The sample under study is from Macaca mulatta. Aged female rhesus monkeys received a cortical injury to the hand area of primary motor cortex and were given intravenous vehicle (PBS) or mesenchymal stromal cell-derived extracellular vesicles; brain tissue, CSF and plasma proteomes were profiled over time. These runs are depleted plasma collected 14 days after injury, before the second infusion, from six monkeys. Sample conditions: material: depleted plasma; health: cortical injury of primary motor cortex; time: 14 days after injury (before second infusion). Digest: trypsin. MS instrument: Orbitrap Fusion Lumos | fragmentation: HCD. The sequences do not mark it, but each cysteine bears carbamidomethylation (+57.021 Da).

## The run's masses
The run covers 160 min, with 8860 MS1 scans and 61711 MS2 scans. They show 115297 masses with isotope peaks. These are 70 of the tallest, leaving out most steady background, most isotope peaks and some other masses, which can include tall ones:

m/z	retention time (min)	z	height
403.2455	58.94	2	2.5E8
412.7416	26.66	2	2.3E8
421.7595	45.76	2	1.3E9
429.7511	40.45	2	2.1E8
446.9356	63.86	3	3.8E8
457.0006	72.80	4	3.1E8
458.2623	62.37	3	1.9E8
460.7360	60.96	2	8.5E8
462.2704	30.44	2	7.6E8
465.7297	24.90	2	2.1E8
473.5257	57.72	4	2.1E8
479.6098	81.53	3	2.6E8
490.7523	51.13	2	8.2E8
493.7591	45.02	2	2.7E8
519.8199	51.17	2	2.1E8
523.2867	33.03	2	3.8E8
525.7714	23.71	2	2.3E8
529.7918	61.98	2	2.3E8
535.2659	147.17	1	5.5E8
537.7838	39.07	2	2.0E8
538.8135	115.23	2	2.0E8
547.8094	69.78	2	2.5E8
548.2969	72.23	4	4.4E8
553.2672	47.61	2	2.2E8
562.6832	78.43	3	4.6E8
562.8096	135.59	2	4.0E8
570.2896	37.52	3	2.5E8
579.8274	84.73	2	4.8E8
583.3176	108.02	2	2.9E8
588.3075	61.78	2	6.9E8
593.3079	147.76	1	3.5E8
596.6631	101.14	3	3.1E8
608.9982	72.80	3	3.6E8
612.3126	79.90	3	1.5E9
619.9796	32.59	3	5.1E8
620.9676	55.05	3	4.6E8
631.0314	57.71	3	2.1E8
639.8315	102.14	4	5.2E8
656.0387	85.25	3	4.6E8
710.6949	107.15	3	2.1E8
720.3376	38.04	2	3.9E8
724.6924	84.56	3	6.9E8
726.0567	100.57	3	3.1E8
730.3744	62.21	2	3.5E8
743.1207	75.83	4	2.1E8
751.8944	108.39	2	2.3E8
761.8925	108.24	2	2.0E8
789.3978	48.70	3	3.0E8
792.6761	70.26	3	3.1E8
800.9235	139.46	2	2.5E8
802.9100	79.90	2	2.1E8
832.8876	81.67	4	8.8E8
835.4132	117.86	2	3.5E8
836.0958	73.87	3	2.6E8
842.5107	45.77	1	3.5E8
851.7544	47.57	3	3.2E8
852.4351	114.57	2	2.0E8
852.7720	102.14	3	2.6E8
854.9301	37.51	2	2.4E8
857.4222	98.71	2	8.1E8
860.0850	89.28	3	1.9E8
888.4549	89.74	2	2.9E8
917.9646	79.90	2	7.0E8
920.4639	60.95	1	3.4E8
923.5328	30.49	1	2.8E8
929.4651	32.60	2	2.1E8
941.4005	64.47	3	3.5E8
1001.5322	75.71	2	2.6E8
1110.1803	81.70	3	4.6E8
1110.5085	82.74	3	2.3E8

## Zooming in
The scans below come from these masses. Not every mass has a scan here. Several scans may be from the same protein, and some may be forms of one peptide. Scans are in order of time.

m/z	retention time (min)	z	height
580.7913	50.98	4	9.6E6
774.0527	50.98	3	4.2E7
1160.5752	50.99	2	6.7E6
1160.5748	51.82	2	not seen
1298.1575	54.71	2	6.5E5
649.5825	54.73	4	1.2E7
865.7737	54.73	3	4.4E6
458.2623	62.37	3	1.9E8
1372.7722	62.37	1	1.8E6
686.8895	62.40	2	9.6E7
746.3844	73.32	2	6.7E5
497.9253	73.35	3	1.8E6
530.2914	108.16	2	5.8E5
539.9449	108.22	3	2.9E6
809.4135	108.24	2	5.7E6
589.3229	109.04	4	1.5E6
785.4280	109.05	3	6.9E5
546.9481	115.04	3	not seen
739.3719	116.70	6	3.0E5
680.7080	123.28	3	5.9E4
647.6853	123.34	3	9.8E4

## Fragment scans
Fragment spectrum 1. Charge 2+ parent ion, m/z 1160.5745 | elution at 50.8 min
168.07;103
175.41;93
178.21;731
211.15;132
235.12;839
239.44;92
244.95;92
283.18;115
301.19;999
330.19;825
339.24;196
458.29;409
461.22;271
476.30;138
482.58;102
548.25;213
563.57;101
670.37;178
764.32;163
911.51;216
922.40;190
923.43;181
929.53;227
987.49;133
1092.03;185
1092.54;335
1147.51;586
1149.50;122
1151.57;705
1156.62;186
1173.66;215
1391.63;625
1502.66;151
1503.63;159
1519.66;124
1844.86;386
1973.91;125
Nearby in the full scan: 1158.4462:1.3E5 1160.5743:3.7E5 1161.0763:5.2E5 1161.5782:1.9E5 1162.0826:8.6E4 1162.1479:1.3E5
First choice: HPLKPDIQPFPQSASESCPGK
P(correct): 99%
Matched peaks: [(301.19, "y(3)"), (235.12, "b(2)"), (330.19, "b(3)-H2O"), (1151.57, "precursor-H2O^2"), (1391.63, "y(13)"), (1147.51, "y(11)"), (458.29, "b(4)-H2O"), (1844.86, "y(17)"), (1092.54, "y(20)^2 isotope"), (461.22, "y(4)"), (929.53, "b(8)"), (911.51, "b(8)-H2O"), (1173.66, "b(10)"), (548.25, "y(5)"), (339.24, "int(PLK)"), (922.40, "y(9)"), (1156.62, "b(10)-NH3"), (1092.03, "y(20)^2"), (670.37, "b(6)-H2O"), (764.32, "y(7)"), (1502.66, "y(14)-NH3"), (476.30, "b(4)"), (211.15, "int(PL)"), (1519.66, "y(14)"), (283.18, "y(3)-H2O")]

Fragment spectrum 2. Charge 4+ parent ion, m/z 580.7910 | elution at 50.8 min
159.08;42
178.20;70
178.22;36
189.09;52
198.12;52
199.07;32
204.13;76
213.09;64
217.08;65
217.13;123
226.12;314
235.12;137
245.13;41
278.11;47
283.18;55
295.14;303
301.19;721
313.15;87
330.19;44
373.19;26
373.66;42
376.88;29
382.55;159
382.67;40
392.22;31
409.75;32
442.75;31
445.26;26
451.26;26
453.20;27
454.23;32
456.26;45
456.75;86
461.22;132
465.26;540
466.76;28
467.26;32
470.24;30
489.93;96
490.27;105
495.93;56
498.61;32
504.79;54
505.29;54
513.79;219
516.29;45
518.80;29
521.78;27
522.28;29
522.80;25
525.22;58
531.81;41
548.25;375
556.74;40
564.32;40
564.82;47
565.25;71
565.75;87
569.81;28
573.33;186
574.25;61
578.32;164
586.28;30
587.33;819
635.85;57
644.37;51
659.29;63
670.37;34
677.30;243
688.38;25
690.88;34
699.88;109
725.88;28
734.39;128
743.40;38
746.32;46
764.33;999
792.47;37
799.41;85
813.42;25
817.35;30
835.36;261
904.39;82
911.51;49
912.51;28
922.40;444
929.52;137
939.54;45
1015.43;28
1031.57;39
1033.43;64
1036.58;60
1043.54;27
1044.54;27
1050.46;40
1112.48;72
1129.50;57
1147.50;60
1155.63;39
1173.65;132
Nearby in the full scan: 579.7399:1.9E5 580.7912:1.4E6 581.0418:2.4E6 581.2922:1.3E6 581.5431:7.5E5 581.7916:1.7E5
The same neutral mass as scan 1, in a different charge state and at about the same time. Recurring here: scan 1's b(8), b(10), y(3), y(4), y(5), y(7), y(9) and y(11).
First choice: HPLKPDIQPFPQSASESCPGK
P(correct): 99%
Matched peaks: [(764.33, "y(7)"), (587.33, "b(10)^2"), (301.19, "y(3)"), (465.26, "b(8)^2"), (922.40, "y(9)"), (548.25, "y(5)"), (226.12, "int(QP)"), (295.14, "int(PQS-H2O)"), (835.36, "y(8)"), (677.30, "y(6)"), (513.79, "b(9)^2"), (578.32, "b(10)-H2O^2"), (929.52, "b(8)"), (235.12, "b(2)"), (461.22, "y(4)"), (1173.65, "b(10)"), (734.39, "b(13)-H2O^2"), (217.13, "int(PF-CO)"), (699.88, "b(12)^2"), (313.15, "int(PQS)"), (565.75, "y(11)-NH3^2"), (456.75, "b(8)-NH3^2"), (904.39, "y(9)-H2O"), (204.13, "y(2)"), (565.25, "y(11)-H2O^2"), (217.08, "int(SE)"), (1033.43, "y(10)-NH3"), (213.09, "int(PD)"), (659.29, "y(6)-H2O"), (574.25, "y(11)^2"), (1147.50, "y(11)"), (635.85, "b(11)^2"), (1129.50, "y(11)-H2O"), (495.93, "b(13)^3"), (283.18, "y(3)-H2O"), (504.79, "b(9)-H2O^2"), (189.09, "int(SE-CO)"), (198.12, "int(QP-CO)"), (911.51, "b(8)-H2O"), (746.32, "y(7)-H2O"), (456.26, "b(8)-H2O^2"), (330.19, "b(3)-H2O"), (373.66, "y(7)-H2O^2"), (159.08, "int(SA)"), (245.13, "int(PF)"), (382.67, "y(7)^2"), (1050.46, "y(10)"), (1155.63, "b(10)-H2O"), (743.40, "b(13)^2"), (670.37, "b(6)-H2O"), (690.88, "b(12)-H2O^2"), (454.23, "int(PDIQ)"), (199.07, "int(SE-H2O)"), (470.24, "int(QPFP)"), (817.35, "y(8)-H2O"), (373.19, "int(QPF)"), (688.38, "b(6)"), (813.42, "b(15)-H2O^2")]

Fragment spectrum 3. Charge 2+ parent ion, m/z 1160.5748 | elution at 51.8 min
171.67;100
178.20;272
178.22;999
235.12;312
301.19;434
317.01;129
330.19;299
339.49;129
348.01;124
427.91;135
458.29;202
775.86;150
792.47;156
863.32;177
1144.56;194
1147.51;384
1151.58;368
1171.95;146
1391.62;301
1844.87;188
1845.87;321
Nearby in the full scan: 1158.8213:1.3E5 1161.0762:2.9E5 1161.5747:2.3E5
Same neutral mass as scan 2, in a different charge state. The peaks in common include scan 2's b(2), y(3) and y(11).
First choice: HPLKPDIQPFPQSASESCPGK
P(correct): 90%
Matched peaks: [(301.19, "y(3)"), (1147.51, "y(11)"), (1151.58, "precursor-H2O^2"), (1845.87, "y(17) isotope"), (235.12, "b(2)"), (1391.62, "y(13)"), (330.19, "b(3)-H2O"), (458.29, "b(4)-H2O"), (1844.87, "y(17)")]

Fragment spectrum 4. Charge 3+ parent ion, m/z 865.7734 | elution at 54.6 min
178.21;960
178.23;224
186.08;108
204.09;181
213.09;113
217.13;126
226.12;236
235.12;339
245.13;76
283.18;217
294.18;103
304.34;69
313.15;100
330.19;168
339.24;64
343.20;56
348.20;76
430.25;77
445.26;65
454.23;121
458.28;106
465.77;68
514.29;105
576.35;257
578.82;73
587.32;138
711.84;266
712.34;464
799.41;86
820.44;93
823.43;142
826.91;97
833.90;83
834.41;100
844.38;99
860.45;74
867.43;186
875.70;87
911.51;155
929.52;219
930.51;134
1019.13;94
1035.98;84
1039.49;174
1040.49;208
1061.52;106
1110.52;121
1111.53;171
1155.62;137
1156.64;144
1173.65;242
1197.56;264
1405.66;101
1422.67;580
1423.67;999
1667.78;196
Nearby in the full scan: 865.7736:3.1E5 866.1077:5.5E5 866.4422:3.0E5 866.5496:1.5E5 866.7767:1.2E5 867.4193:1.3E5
Against scan 3, the neutral mass is about 275.16 Da heavier. Shared peaks include that scan's b(2). Moved by the same mass: that scan's y(3) to 576.35 (y(5) here), y(11) to 1422.67 (y(13) here).
First choice: HPLKPDIQPFPQSASESCPGKFK
P(correct): 90%
Matched peaks: [(1423.67, "y(13) isotope"), (1422.67, "y(13)"), (235.12, "b(2)"), (711.84, "y(13)^2"), (1197.56, "y(11)"), (576.35, "y(5)"), (1173.65, "b(10)"), (929.52, "b(8)"), (283.18, "int(PGK)"), (1040.49, "y(9) isotope"), (1039.49, "y(9)"), (330.19, "b(3)-H2O"), (911.51, "b(8)-H2O"), (587.32, "b(10)^2"), (1155.62, "b(10)-H2O"), (454.23, "int(PDIQ)"), (1110.52, "y(10)"), (458.28, "b(4)-H2O"), (294.18, "y(2)"), (313.15, "int(PQS)"), (833.90, "y(15)^2"), (348.20, "b(3)")]

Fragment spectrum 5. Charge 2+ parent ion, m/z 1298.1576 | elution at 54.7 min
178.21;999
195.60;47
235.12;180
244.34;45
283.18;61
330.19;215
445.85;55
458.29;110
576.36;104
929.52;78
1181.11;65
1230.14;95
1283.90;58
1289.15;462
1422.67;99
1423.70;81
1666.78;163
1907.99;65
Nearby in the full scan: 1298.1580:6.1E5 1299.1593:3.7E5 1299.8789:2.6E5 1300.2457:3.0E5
Same neutral mass as scan 4, in a different charge state and at about the same time. The peaks in common include that scan's b(2), b(8), y(5) and y(13).
First choice: HPLKPDIQPFPQSASESCPGKFK
P(correct): 60%
Other possibilities: none of these, probability 40%
Matched peaks: [(1289.15, "precursor-H2O^2"), (330.19, "b(3)-H2O"), (235.12, "b(2)"), (1666.78, "y(15)"), (458.29, "b(4)-H2O"), (576.36, "y(5)"), (1422.67, "y(13)"), (929.52, "b(8)"), (1181.11, "y(21)^2"), (283.18, "int(PGK)")]

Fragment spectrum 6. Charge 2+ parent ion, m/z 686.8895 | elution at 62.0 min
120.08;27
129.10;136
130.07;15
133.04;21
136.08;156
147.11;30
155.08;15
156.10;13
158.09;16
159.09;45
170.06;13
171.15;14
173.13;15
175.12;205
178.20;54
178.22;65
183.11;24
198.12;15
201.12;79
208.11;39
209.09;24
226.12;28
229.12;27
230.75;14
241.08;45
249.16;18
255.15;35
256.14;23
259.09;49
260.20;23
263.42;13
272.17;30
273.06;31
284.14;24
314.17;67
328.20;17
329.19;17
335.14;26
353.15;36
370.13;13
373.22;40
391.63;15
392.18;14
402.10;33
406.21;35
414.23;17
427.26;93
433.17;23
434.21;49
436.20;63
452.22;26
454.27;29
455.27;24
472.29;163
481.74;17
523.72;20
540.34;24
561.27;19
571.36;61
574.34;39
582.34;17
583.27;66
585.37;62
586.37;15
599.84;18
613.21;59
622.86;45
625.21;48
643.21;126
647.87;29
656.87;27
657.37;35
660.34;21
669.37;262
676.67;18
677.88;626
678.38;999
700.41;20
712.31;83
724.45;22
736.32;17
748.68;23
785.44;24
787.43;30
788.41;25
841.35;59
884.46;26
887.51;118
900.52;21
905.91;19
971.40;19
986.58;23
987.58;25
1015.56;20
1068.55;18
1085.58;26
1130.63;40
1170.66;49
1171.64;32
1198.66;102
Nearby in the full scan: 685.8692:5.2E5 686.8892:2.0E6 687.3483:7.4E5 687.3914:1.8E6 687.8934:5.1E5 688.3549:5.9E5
First choice: QPGSVYRLPSLR
P(correct): 98%
Matched peaks: [(678.38, "precursor-NH3^2"), (677.88, "precursor-H2O^2"), (175.12, "y(1)"), (472.29, "y(4)"), (136.08, "imm Y"), (887.51, "y(7)-NH3"), (1198.66, "b(11)"), (201.12, "int(SL)"), (585.37, "y(5)"), (1170.66, "a(11)"), (622.86, "y(11)^2"), (1130.63, "y(10)-NH3"), (208.11, "b(2)-H2O"), (574.34, "y(10)^2"), (353.15, "b(4)-NH3"), (255.15, "a(3)"), (454.27, "y(4)-H2O"), (226.12, "b(2)"), (1085.58, "b(10)"), (452.22, "b(5)-NH3"), (884.46, "b(8)-NH3"), (788.41, "b(7)"), (987.58, "y(8)-NH3 isotope"), (455.27, "y(4)-NH3"), (209.09, "b(2)-NH3"), (183.11, "int(SL-H2O)"), (986.58, "y(8)-NH3"), (724.45, "y(6)-NH3"), (1068.55, "b(10)-NH3"), (599.84, "b(11)^2"), (158.09, "y(1)-NH3"), (155.08, "int(PG)"), (198.12, "a(2)"), (173.13, "int(SL-CO)")]

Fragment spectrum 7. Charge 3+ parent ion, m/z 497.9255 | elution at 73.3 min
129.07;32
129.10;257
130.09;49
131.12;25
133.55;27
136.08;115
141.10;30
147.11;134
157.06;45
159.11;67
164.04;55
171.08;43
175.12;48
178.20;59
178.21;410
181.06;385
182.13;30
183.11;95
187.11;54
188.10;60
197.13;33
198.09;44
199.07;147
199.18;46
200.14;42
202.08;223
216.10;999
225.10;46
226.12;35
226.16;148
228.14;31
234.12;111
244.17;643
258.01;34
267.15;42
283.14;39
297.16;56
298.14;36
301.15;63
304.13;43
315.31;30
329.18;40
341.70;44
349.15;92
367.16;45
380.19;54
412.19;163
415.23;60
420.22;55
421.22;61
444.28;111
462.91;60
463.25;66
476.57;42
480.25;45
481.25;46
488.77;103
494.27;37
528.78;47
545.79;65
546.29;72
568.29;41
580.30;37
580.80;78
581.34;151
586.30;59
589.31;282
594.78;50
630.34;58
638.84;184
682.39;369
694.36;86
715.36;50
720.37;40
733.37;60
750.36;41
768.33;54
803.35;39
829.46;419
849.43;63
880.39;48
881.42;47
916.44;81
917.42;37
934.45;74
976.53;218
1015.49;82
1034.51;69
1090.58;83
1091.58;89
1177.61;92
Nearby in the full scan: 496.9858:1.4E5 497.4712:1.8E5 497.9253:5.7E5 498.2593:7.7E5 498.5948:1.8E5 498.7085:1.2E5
First choice: SQVSNFFTHSLPK
P(correct): 99%
Matched peaks: [(216.10, "b(2)"), (244.17, "y(2)"), (829.46, "y(7)"), (682.39, "y(6)"), (589.31, "y(10)^2"), (129.10, "y(1)-H2O"), (202.08, "int(SN)"), (976.53, "y(8)"), (638.84, "y(11)^2"), (581.34, "y(5)"), (226.16, "y(2)-H2O"), (199.07, "b(2)-NH3"), (147.11, "y(1)"), (444.28, "y(4)"), (488.77, "y(8)^2"), (349.15, "int(SNF)"), (1177.61, "y(10)"), (1091.58, "y(9) isotope"), (694.36, "y(12)-NH3^2"), (1090.58, "y(9)"), (580.80, "y(10)-NH3^2"), (546.29, "y(9)^2 isotope"), (159.11, "int(VS-CO)"), (545.79, "y(9)^2"), (301.15, "int(VSN)"), (415.23, "y(7)^2"), (188.10, "a(2)"), (297.16, "b(3)-H2O"), (187.11, "int(VS)"), (130.09, "y(1)-NH3"), (225.10, "int(HS)"), (480.25, "y(8)-NH3^2"), (341.70, "y(6)^2"), (198.09, "b(2)-H2O"), (200.14, "int(QV-CO)"), (283.14, "int(VSN-H2O)"), (580.30, "y(10)-H2O^2"), (298.14, "b(3)-NH3"), (228.14, "int(QV)")]

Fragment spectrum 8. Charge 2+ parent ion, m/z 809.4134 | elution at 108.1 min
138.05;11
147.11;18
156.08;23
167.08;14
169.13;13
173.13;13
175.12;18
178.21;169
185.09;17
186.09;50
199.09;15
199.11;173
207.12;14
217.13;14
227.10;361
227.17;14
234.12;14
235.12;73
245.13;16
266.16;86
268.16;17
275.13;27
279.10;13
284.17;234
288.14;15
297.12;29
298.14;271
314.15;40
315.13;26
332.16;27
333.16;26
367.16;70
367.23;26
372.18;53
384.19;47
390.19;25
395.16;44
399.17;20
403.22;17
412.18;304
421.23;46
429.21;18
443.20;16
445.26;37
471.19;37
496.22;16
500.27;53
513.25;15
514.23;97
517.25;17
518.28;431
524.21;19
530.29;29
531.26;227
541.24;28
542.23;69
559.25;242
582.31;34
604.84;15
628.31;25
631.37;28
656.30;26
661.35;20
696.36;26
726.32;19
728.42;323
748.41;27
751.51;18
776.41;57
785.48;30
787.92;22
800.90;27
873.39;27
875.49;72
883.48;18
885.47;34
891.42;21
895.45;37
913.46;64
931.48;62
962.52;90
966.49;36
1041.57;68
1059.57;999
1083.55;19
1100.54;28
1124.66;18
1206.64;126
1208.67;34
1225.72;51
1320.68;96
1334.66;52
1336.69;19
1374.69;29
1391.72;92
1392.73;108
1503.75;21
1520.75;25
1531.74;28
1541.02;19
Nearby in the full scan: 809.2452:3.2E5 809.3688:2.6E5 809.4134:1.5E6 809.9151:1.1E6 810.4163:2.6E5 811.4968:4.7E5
First choice: PEANFPSFPLPHHK
P(correct): 99%
Matched peaks: [(1059.57, "y(9)"), (518.28, "y(4)"), (227.10, "b(2)"), (728.42, "y(6)"), (412.18, "b(4)"), (298.14, "b(3)"), (559.25, "b(5)"), (284.17, "y(2)"), (531.26, "a(5)"), (199.11, "a(2)"), (1206.64, "y(10)"), (1392.73, "y(12) isotope"), (1320.68, "y(11)"), (1391.72, "y(12)"), (962.52, "y(8)"), (266.16, "y(2)-H2O"), (235.12, "int(PH)"), (875.49, "y(7)"), (542.23, "b(5)-NH3"), (1041.57, "y(9)-H2O"), (500.27, "y(4)-H2O"), (372.18, "int(PHH)"), (1334.66, "b(12)"), (186.09, "int(AN)"), (384.19, "a(4)"), (421.23, "y(3)"), (395.16, "b(4)-NH3"), (314.15, "int(FPS-H2O)"), (445.26, "int(PLPH)"), (582.31, "int(PLPHH)"), (297.12, "int(EAN-H2O)"), (1374.69, "y(12)-NH3"), (530.29, "y(9)^2"), (1100.54, "b(10)"), (631.37, "y(5)"), (541.24, "b(5)-H2O"), (275.13, "int(HH)"), (800.90, "precursor-NH3^2"), (332.16, "int(FPS)"), (333.16, "int(ANF)"), (315.13, "int(EAN)"), (696.36, "y(12)^2"), (656.30, "b(6)"), (1520.75, "y(13)"), (628.31, "a(6)"), (1503.75, "y(13)-NH3"), (726.32, "b(7)-NH3"), (429.21, "int(PSFP)"), (147.11, "y(1)"), (185.09, "int(PS)"), (245.13, "int(FP)"), (167.08, "int(PS-H2O)"), (207.12, "int(PH-CO)")]

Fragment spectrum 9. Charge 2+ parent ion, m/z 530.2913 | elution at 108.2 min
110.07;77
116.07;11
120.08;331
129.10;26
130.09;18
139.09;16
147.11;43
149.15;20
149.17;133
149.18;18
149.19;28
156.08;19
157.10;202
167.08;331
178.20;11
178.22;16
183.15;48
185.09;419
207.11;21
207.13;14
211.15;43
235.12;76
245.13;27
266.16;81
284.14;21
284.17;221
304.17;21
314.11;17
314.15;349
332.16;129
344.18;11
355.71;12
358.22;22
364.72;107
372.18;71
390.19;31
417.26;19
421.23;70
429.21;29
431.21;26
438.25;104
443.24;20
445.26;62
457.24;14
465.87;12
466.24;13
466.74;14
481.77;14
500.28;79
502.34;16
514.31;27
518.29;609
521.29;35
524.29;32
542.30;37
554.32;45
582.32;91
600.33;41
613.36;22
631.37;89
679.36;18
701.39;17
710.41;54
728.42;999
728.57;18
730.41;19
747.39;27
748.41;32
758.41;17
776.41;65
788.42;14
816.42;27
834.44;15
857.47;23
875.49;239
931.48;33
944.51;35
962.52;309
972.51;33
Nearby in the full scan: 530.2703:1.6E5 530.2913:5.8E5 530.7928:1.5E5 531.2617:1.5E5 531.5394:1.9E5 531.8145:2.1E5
Compared with scan 8, this peptide measures about 558.24 Da lighter. Recurring here: that scan's y(1), y(2), y(3), y(4), y(5), y(6), y(7) and y(8). Moved by the same mass: scan 8's b(10) to 542.30 (b(5) here), b(12) to 776.41 (b(7) here).
First choice: PSFPLPHHK
P(correct): 99%
Matched peaks: [(728.42, "y(6)"), (518.29, "y(4)"), (185.09, "b(2)"), (314.15, "b(3)-H2O"), (120.08, "imm F"), (167.08, "b(2)-H2O"), (962.52, "y(8)"), (875.49, "y(7)"), (284.17, "y(2)"), (157.10, "a(2)"), (332.16, "b(3)"), (364.72, "y(6)^2"), (438.25, "y(7)^2"), (582.32, "int(PLPHH)"), (631.37, "y(5)"), (266.16, "y(2)-H2O"), (500.28, "y(4)-H2O"), (110.07, "imm H"), (235.12, "int(PH)"), (372.18, "int(PHH)"), (421.23, "y(3)"), (776.41, "b(7)"), (445.26, "int(PLPH)"), (183.15, "int(PL-CO)"), (211.15, "int(PL)"), (147.11, "y(1)"), (542.30, "b(5)"), (521.29, "precursor-H2O^2"), (944.51, "y(8)-H2O"), (524.29, "b(5)-H2O"), (429.21, "b(4)"), (514.31, "a(5)"), (245.13, "int(FP)"), (129.10, "y(1)-H2O"), (358.22, "int(FPL)"), (304.17, "a(3)"), (130.09, "y(1)-NH3"), (758.41, "b(7)-H2O"), (457.24, "b(8)^2"), (481.77, "y(8)^2")]

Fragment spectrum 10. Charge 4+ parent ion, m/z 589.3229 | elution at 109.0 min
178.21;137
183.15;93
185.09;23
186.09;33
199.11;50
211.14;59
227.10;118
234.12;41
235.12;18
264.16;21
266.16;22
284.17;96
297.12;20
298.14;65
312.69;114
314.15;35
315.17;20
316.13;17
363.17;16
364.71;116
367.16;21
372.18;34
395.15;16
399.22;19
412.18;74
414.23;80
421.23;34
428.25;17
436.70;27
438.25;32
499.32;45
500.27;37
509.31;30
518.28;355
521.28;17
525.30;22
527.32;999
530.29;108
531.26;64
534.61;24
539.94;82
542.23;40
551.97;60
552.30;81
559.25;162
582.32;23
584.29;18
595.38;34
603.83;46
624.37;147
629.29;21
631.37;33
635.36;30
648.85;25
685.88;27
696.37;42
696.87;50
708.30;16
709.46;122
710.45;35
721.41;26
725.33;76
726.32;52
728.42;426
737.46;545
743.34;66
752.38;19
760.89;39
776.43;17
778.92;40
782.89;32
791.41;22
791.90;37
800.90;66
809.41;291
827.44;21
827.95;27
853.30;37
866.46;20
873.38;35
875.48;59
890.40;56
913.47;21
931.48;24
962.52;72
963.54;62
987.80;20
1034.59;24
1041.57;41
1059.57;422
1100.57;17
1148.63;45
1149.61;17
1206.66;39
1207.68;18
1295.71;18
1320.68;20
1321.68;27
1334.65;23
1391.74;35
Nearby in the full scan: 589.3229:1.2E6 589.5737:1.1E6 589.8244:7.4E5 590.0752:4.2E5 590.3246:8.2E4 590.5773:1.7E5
Compared with scan 8, this peptide measures about 736.45 Da heavier. The peaks in common include scan 8's y(6), y(7), y(8), y(9), y(9)^2, y(11), y(12) and y(12)^2. Moved by the same mass: that scan's b(3) to 1034.59 (b(10) here), b(4) to 1148.63 (b(11) here), b(5) to 1295.71 (b(12) here).
First choice: KGEVLPLPEANFPSFPLPHHK
P(correct): 99%
Matched peaks: [(527.32, "b(5)"), (737.46, "b(7)"), (728.42, "y(6)"), (1059.57, "y(9)"), (518.28, "y(4)"), (809.41, "y(14)^2"), (559.25, "int(PEANF)"), (624.37, "b(6)"), (709.46, "a(7)"), (227.10, "int(PE)"), (364.71, "y(6)^2"), (312.69, "b(6)^2"), (530.29, "y(9)^2"), (284.17, "y(2)"), (183.15, "int(LP-CO)"), (539.94, "y(14)^3"), (414.23, "b(4)"), (412.18, "int(PEAN)"), (962.52, "y(8)"), (800.90, "y(14)-NH3^2"), (298.14, "b(3)-NH3"), (875.48, "y(7)"), (211.14, "int(LP)"), (696.87, "y(12)^2 isotope"), (199.11, "b(4)-NH3^2"), (603.83, "y(10)^2"), (1148.63, "b(11)"), (499.32, "a(5)"), (696.37, "y(12)^2"), (1041.57, "y(9)-H2O"), (760.89, "y(13)^2"), (500.27, "y(4)-H2O"), (1391.74, "y(12)"), (372.18, "int(PHH)"), (421.23, "y(3)"), (186.09, "int(AN)"), (631.37, "y(5)"), (438.25, "y(7)^2"), (509.31, "b(5)-H2O"), (1321.68, "y(11) isotope"), (1034.59, "b(10)"), (185.09, "int(PS)"), (582.32, "int(PLPHH)"), (266.16, "y(2)-H2O"), (264.16, "b(5)^2"), (315.17, "b(3)"), (1320.68, "y(11)"), (399.22, "int(GEVL)"), (752.38, "y(13)-NH3^2"), (235.12, "int(PH)"), (1295.71, "b(12)"), (521.28, "y(9)-H2O^2")]

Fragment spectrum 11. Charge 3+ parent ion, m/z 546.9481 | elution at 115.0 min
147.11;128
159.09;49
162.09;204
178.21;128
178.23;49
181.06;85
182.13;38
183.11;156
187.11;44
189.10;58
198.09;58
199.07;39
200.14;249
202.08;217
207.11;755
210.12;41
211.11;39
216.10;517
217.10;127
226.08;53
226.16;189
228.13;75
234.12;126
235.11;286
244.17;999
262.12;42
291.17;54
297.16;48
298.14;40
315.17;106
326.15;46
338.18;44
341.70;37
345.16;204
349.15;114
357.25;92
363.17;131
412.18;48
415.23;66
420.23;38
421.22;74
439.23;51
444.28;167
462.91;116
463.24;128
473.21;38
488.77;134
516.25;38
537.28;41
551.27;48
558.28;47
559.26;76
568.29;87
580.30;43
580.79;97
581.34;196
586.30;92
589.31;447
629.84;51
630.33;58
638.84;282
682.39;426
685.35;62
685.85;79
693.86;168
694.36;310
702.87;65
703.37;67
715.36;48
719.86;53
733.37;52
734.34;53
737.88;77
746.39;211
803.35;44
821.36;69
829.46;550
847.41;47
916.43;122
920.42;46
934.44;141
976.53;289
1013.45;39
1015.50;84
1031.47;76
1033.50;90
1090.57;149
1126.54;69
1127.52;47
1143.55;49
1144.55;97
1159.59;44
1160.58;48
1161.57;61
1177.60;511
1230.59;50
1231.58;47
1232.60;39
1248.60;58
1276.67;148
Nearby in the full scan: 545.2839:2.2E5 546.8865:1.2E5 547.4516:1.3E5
Relative to scan 7, this peptide measures about 147.07 Da heavier. Shared peaks include scan 7's y(7), y(7)^2, y(8), y(8)^2, y(9), y(10), y(10)^2 and y(11)^2. Moved by the same mass: scan 7's b(2) to 363.17 (b(3) here).
First choice: FSQVSNFFTHSLPK
P(correct): 99%
Matched peaks: [(244.17, "y(2)"), (207.11, "a(2)"), (829.46, "y(7)"), (216.10, "int(SQ)"), (1177.60, "y(10)"), (589.31, "y(10)^2"), (682.39, "y(6)"), (694.36, "y(12)-NH3^2"), (976.53, "y(8)"), (235.11, "b(2)"), (638.84, "y(11)^2"), (200.14, "int(QV-CO)"), (202.08, "int(SN)"), (746.39, "y(13)^2"), (345.16, "b(3)-H2O"), (581.34, "y(5)"), (226.16, "y(2)-H2O"), (693.86, "y(12)-H2O^2"), (444.28, "y(4)"), (1090.57, "y(9)"), (1276.67, "y(11)"), (488.77, "y(8)^2"), (363.17, "b(3)"), (147.11, "y(1)"), (217.10, "b(2)-H2O"), (234.12, "int(NF-CO)"), (349.15, "int(SNF)"), (315.17, "int(SQV)"), (580.79, "y(10)-NH3^2"), (357.25, "y(3)"), (737.88, "y(13)-NH3^2"), (228.13, "int(QV)"), (703.37, "y(12)^2 isotope"), (415.23, "y(7)^2"), (702.87, "y(12)^2"), (1161.57, "y(10)-NH3 isotope"), (630.33, "y(11)-NH3^2"), (198.09, "int(SQ-H2O)"), (291.17, "y(5)^2"), (439.23, "int(THSL)"), (629.84, "y(11)-H2O^2"), (1160.58, "y(10)-NH3"), (297.16, "int(SQV-H2O)"), (326.15, "int(THS)"), (1159.59, "y(10)-H2O"), (187.11, "int(VS)"), (338.18, "int(HSL)"), (580.30, "y(10)-H2O^2"), (262.12, "int(NF)"), (537.28, "y(9)-NH3^2"), (473.21, "int(FTHS)"), (341.70, "y(6)^2")]

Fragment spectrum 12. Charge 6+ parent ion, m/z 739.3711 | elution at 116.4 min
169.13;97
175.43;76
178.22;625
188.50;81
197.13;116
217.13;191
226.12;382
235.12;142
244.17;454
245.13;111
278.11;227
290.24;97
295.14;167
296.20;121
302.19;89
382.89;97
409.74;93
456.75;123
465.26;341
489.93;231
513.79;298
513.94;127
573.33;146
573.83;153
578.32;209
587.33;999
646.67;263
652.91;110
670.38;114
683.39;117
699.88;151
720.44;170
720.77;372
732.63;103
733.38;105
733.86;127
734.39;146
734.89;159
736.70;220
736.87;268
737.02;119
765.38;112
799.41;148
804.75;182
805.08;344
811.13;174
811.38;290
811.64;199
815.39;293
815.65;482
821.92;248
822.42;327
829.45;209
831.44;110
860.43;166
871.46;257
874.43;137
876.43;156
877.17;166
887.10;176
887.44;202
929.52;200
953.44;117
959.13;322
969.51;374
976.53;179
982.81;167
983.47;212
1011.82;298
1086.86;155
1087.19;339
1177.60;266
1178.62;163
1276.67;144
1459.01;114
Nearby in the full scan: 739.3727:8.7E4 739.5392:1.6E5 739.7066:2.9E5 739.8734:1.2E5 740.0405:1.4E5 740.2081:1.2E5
Relative to scan 4, this peptide measures about 1835.88 Da heavier. Shared peaks include that scan's b(2), b(8) and b(10)^2.
First choice: HPLKPDIQPFPQSASESCPGKFKSEFSQVSNFFTHSLPK
P(correct): 90%
Matched peaks: [(587.33, "b(10)^2"), (244.17, "y(2)"), (805.08, "y(21)^3 isotope"), (465.26, "b(8)^2"), (1087.19, "y(29)^3 isotope"), (822.42, "b(15)^2"), (959.13, "y(25)^3"), (513.79, "b(9)^2"), (1011.82, "y(27)^3"), (1177.60, "y(10)"), (578.32, "b(10)-H2O^2"), (829.45, "y(7)"), (929.52, "b(8)"), (804.75, "y(21)^3"), (976.53, "y(8)"), (887.10, "y(23)^3"), (982.81, "y(26)^3"), (734.89, "b(13)-NH3^2"), (1086.86, "y(29)^3"), (699.88, "b(12)^2"), (734.39, "b(13)-H2O^2"), (1276.67, "y(11)"), (235.12, "b(2)"), (456.75, "b(8)-NH3^2"), (670.38, "b(6)-H2O")]

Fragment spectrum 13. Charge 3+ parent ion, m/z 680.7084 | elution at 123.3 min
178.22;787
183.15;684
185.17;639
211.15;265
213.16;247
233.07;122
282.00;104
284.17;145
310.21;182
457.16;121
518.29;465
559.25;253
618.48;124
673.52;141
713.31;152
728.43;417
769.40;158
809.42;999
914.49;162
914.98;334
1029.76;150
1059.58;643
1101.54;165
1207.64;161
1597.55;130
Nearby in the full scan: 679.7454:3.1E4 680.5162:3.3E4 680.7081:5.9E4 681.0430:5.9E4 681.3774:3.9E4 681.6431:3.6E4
Relative to scan 10, the neutral mass is about 314.16 Da lighter. Recurring here: that scan's y(2), y(4), y(6), y(9) and y(14)^2. Moved by the same mass: that scan's b(5) to 213.16 (b(2) here), b(6) to 310.21 (b(3) here).
First choice: VLPLPEANFPSFPLPHHK
P(correct): 90%
Matched peaks: [(809.42, "y(14)^2"), (183.15, "int(LP-CO)"), (1059.58, "y(9)"), (185.17, "a(2)"), (518.29, "y(4)"), (728.43, "y(6)"), (211.15, "int(LP)"), (559.25, "int(PEANF)"), (213.16, "b(2)"), (310.21, "b(3)"), (914.49, "y(16)^2"), (284.17, "y(2)")]

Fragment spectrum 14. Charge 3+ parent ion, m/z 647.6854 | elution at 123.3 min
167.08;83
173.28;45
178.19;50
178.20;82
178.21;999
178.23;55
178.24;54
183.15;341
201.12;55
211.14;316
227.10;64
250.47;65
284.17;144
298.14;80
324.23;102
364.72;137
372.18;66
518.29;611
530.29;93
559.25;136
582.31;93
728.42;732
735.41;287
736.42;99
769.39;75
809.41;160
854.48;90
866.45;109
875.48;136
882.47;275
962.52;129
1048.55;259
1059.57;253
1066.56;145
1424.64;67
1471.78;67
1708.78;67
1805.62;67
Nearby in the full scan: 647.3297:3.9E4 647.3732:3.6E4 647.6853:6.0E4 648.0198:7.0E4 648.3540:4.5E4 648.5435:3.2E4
Against scan 13, this peptide measures about 99.07 Da lighter. Recurring here: scan 13's y(2), y(4), y(6), y(9) and y(14)^2. Shifted by that mass: that scan's b(3) to 211.14 (b(2) here).
First choice: LPLPEANFPSFPLPHHK
P(correct): 99%
Matched peaks: [(728.42, "y(6)"), (518.29, "y(4)"), (183.15, "a(2)"), (211.14, "b(2)"), (735.41, "b(7)"), (882.47, "b(8)"), (1048.55, "b(10)-H2O"), (1059.57, "y(9)"), (809.41, "y(14)^2"), (1066.56, "b(10)"), (284.17, "y(2)"), (364.72, "y(6)^2"), (559.25, "int(PEANF)"), (962.52, "y(8)"), (324.23, "b(3)"), (582.31, "int(PLPHH)"), (530.29, "y(9)^2"), (854.48, "a(8)"), (298.14, "int(PEA)"), (372.18, "int(PHH)"), (227.10, "int(PE)")]

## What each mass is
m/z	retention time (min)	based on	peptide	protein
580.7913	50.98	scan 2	HPLKPDIQPFPQSASESCPGK	Histidine-rich glycoprotein (G7MJ28)
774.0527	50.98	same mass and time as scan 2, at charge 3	HPLKPDIQPFPQSASESCPGK	Histidine-rich glycoprotein (G7MJ28)
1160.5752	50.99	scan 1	HPLKPDIQPFPQSASESCPGK	Histidine-rich glycoprotein (G7MJ28)
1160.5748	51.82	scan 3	HPLKPDIQPFPQSASESCPGK	Histidine-rich glycoprotein (G7MJ28)
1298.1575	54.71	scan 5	HPLKPDIQPFPQSASESCPGKFK (uncertain)	Histidine-rich glycoprotein (G7MJ28), if the peptide is right
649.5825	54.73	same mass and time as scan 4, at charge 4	HPLKPDIQPFPQSASESCPGKFK	Histidine-rich glycoprotein (G7MJ28)
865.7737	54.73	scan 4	HPLKPDIQPFPQSASESCPGKFK	Histidine-rich glycoprotein (G7MJ28)
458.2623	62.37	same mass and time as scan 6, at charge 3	QPGSVYRLPSLR	Histidine-rich glycoprotein (G7MJ28)
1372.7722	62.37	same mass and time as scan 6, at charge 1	QPGSVYRLPSLR	Histidine-rich glycoprotein (G7MJ28)
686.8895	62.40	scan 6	QPGSVYRLPSLR	Histidine-rich glycoprotein (G7MJ28)
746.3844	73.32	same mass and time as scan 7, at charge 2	SQVSNFFTHSLPK	Histidine-rich glycoprotein (G7MJ28)
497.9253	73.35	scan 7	SQVSNFFTHSLPK	Histidine-rich glycoprotein (G7MJ28)
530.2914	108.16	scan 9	PSFPLPHHK	Histidine-rich glycoprotein (G7MJ28)
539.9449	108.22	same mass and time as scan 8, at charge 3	PEANFPSFPLPHHK	Histidine-rich glycoprotein (G7MJ28)
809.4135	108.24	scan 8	PEANFPSFPLPHHK	Histidine-rich glycoprotein (G7MJ28)
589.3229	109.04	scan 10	KGEVLPLPEANFPSFPLPHHK	Histidine-rich glycoprotein (G7MJ28)
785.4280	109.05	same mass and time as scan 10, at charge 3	KGEVLPLPEANFPSFPLPHHK	Histidine-rich glycoprotein (G7MJ28)
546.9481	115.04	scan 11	FSQVSNFFTHSLPK	Histidine-rich glycoprotein (G7MJ28)
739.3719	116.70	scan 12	HPLKPDIQPFPQSASESCPGKFKSEFSQVSNFFTHSLPK	Histidine-rich glycoprotein (G7MJ28)
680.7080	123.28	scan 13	VLPLPEANFPSFPLPHHK	Histidine-rich glycoprotein (G7MJ28)
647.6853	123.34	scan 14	LPLPEANFPSFPLPHHK	Histidine-rich glycoprotein (G7MJ28)

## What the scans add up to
- Scans 1, 2, 3, 4, 6, 7, 8, 9, 10, 11, 12, 13 and 14: 11 peptides of Histidine-rich glycoprotein (EGK_11809, G7MJ28). These scans cover residues 449-520 of its 520 residues. Scan 5 may belong here too.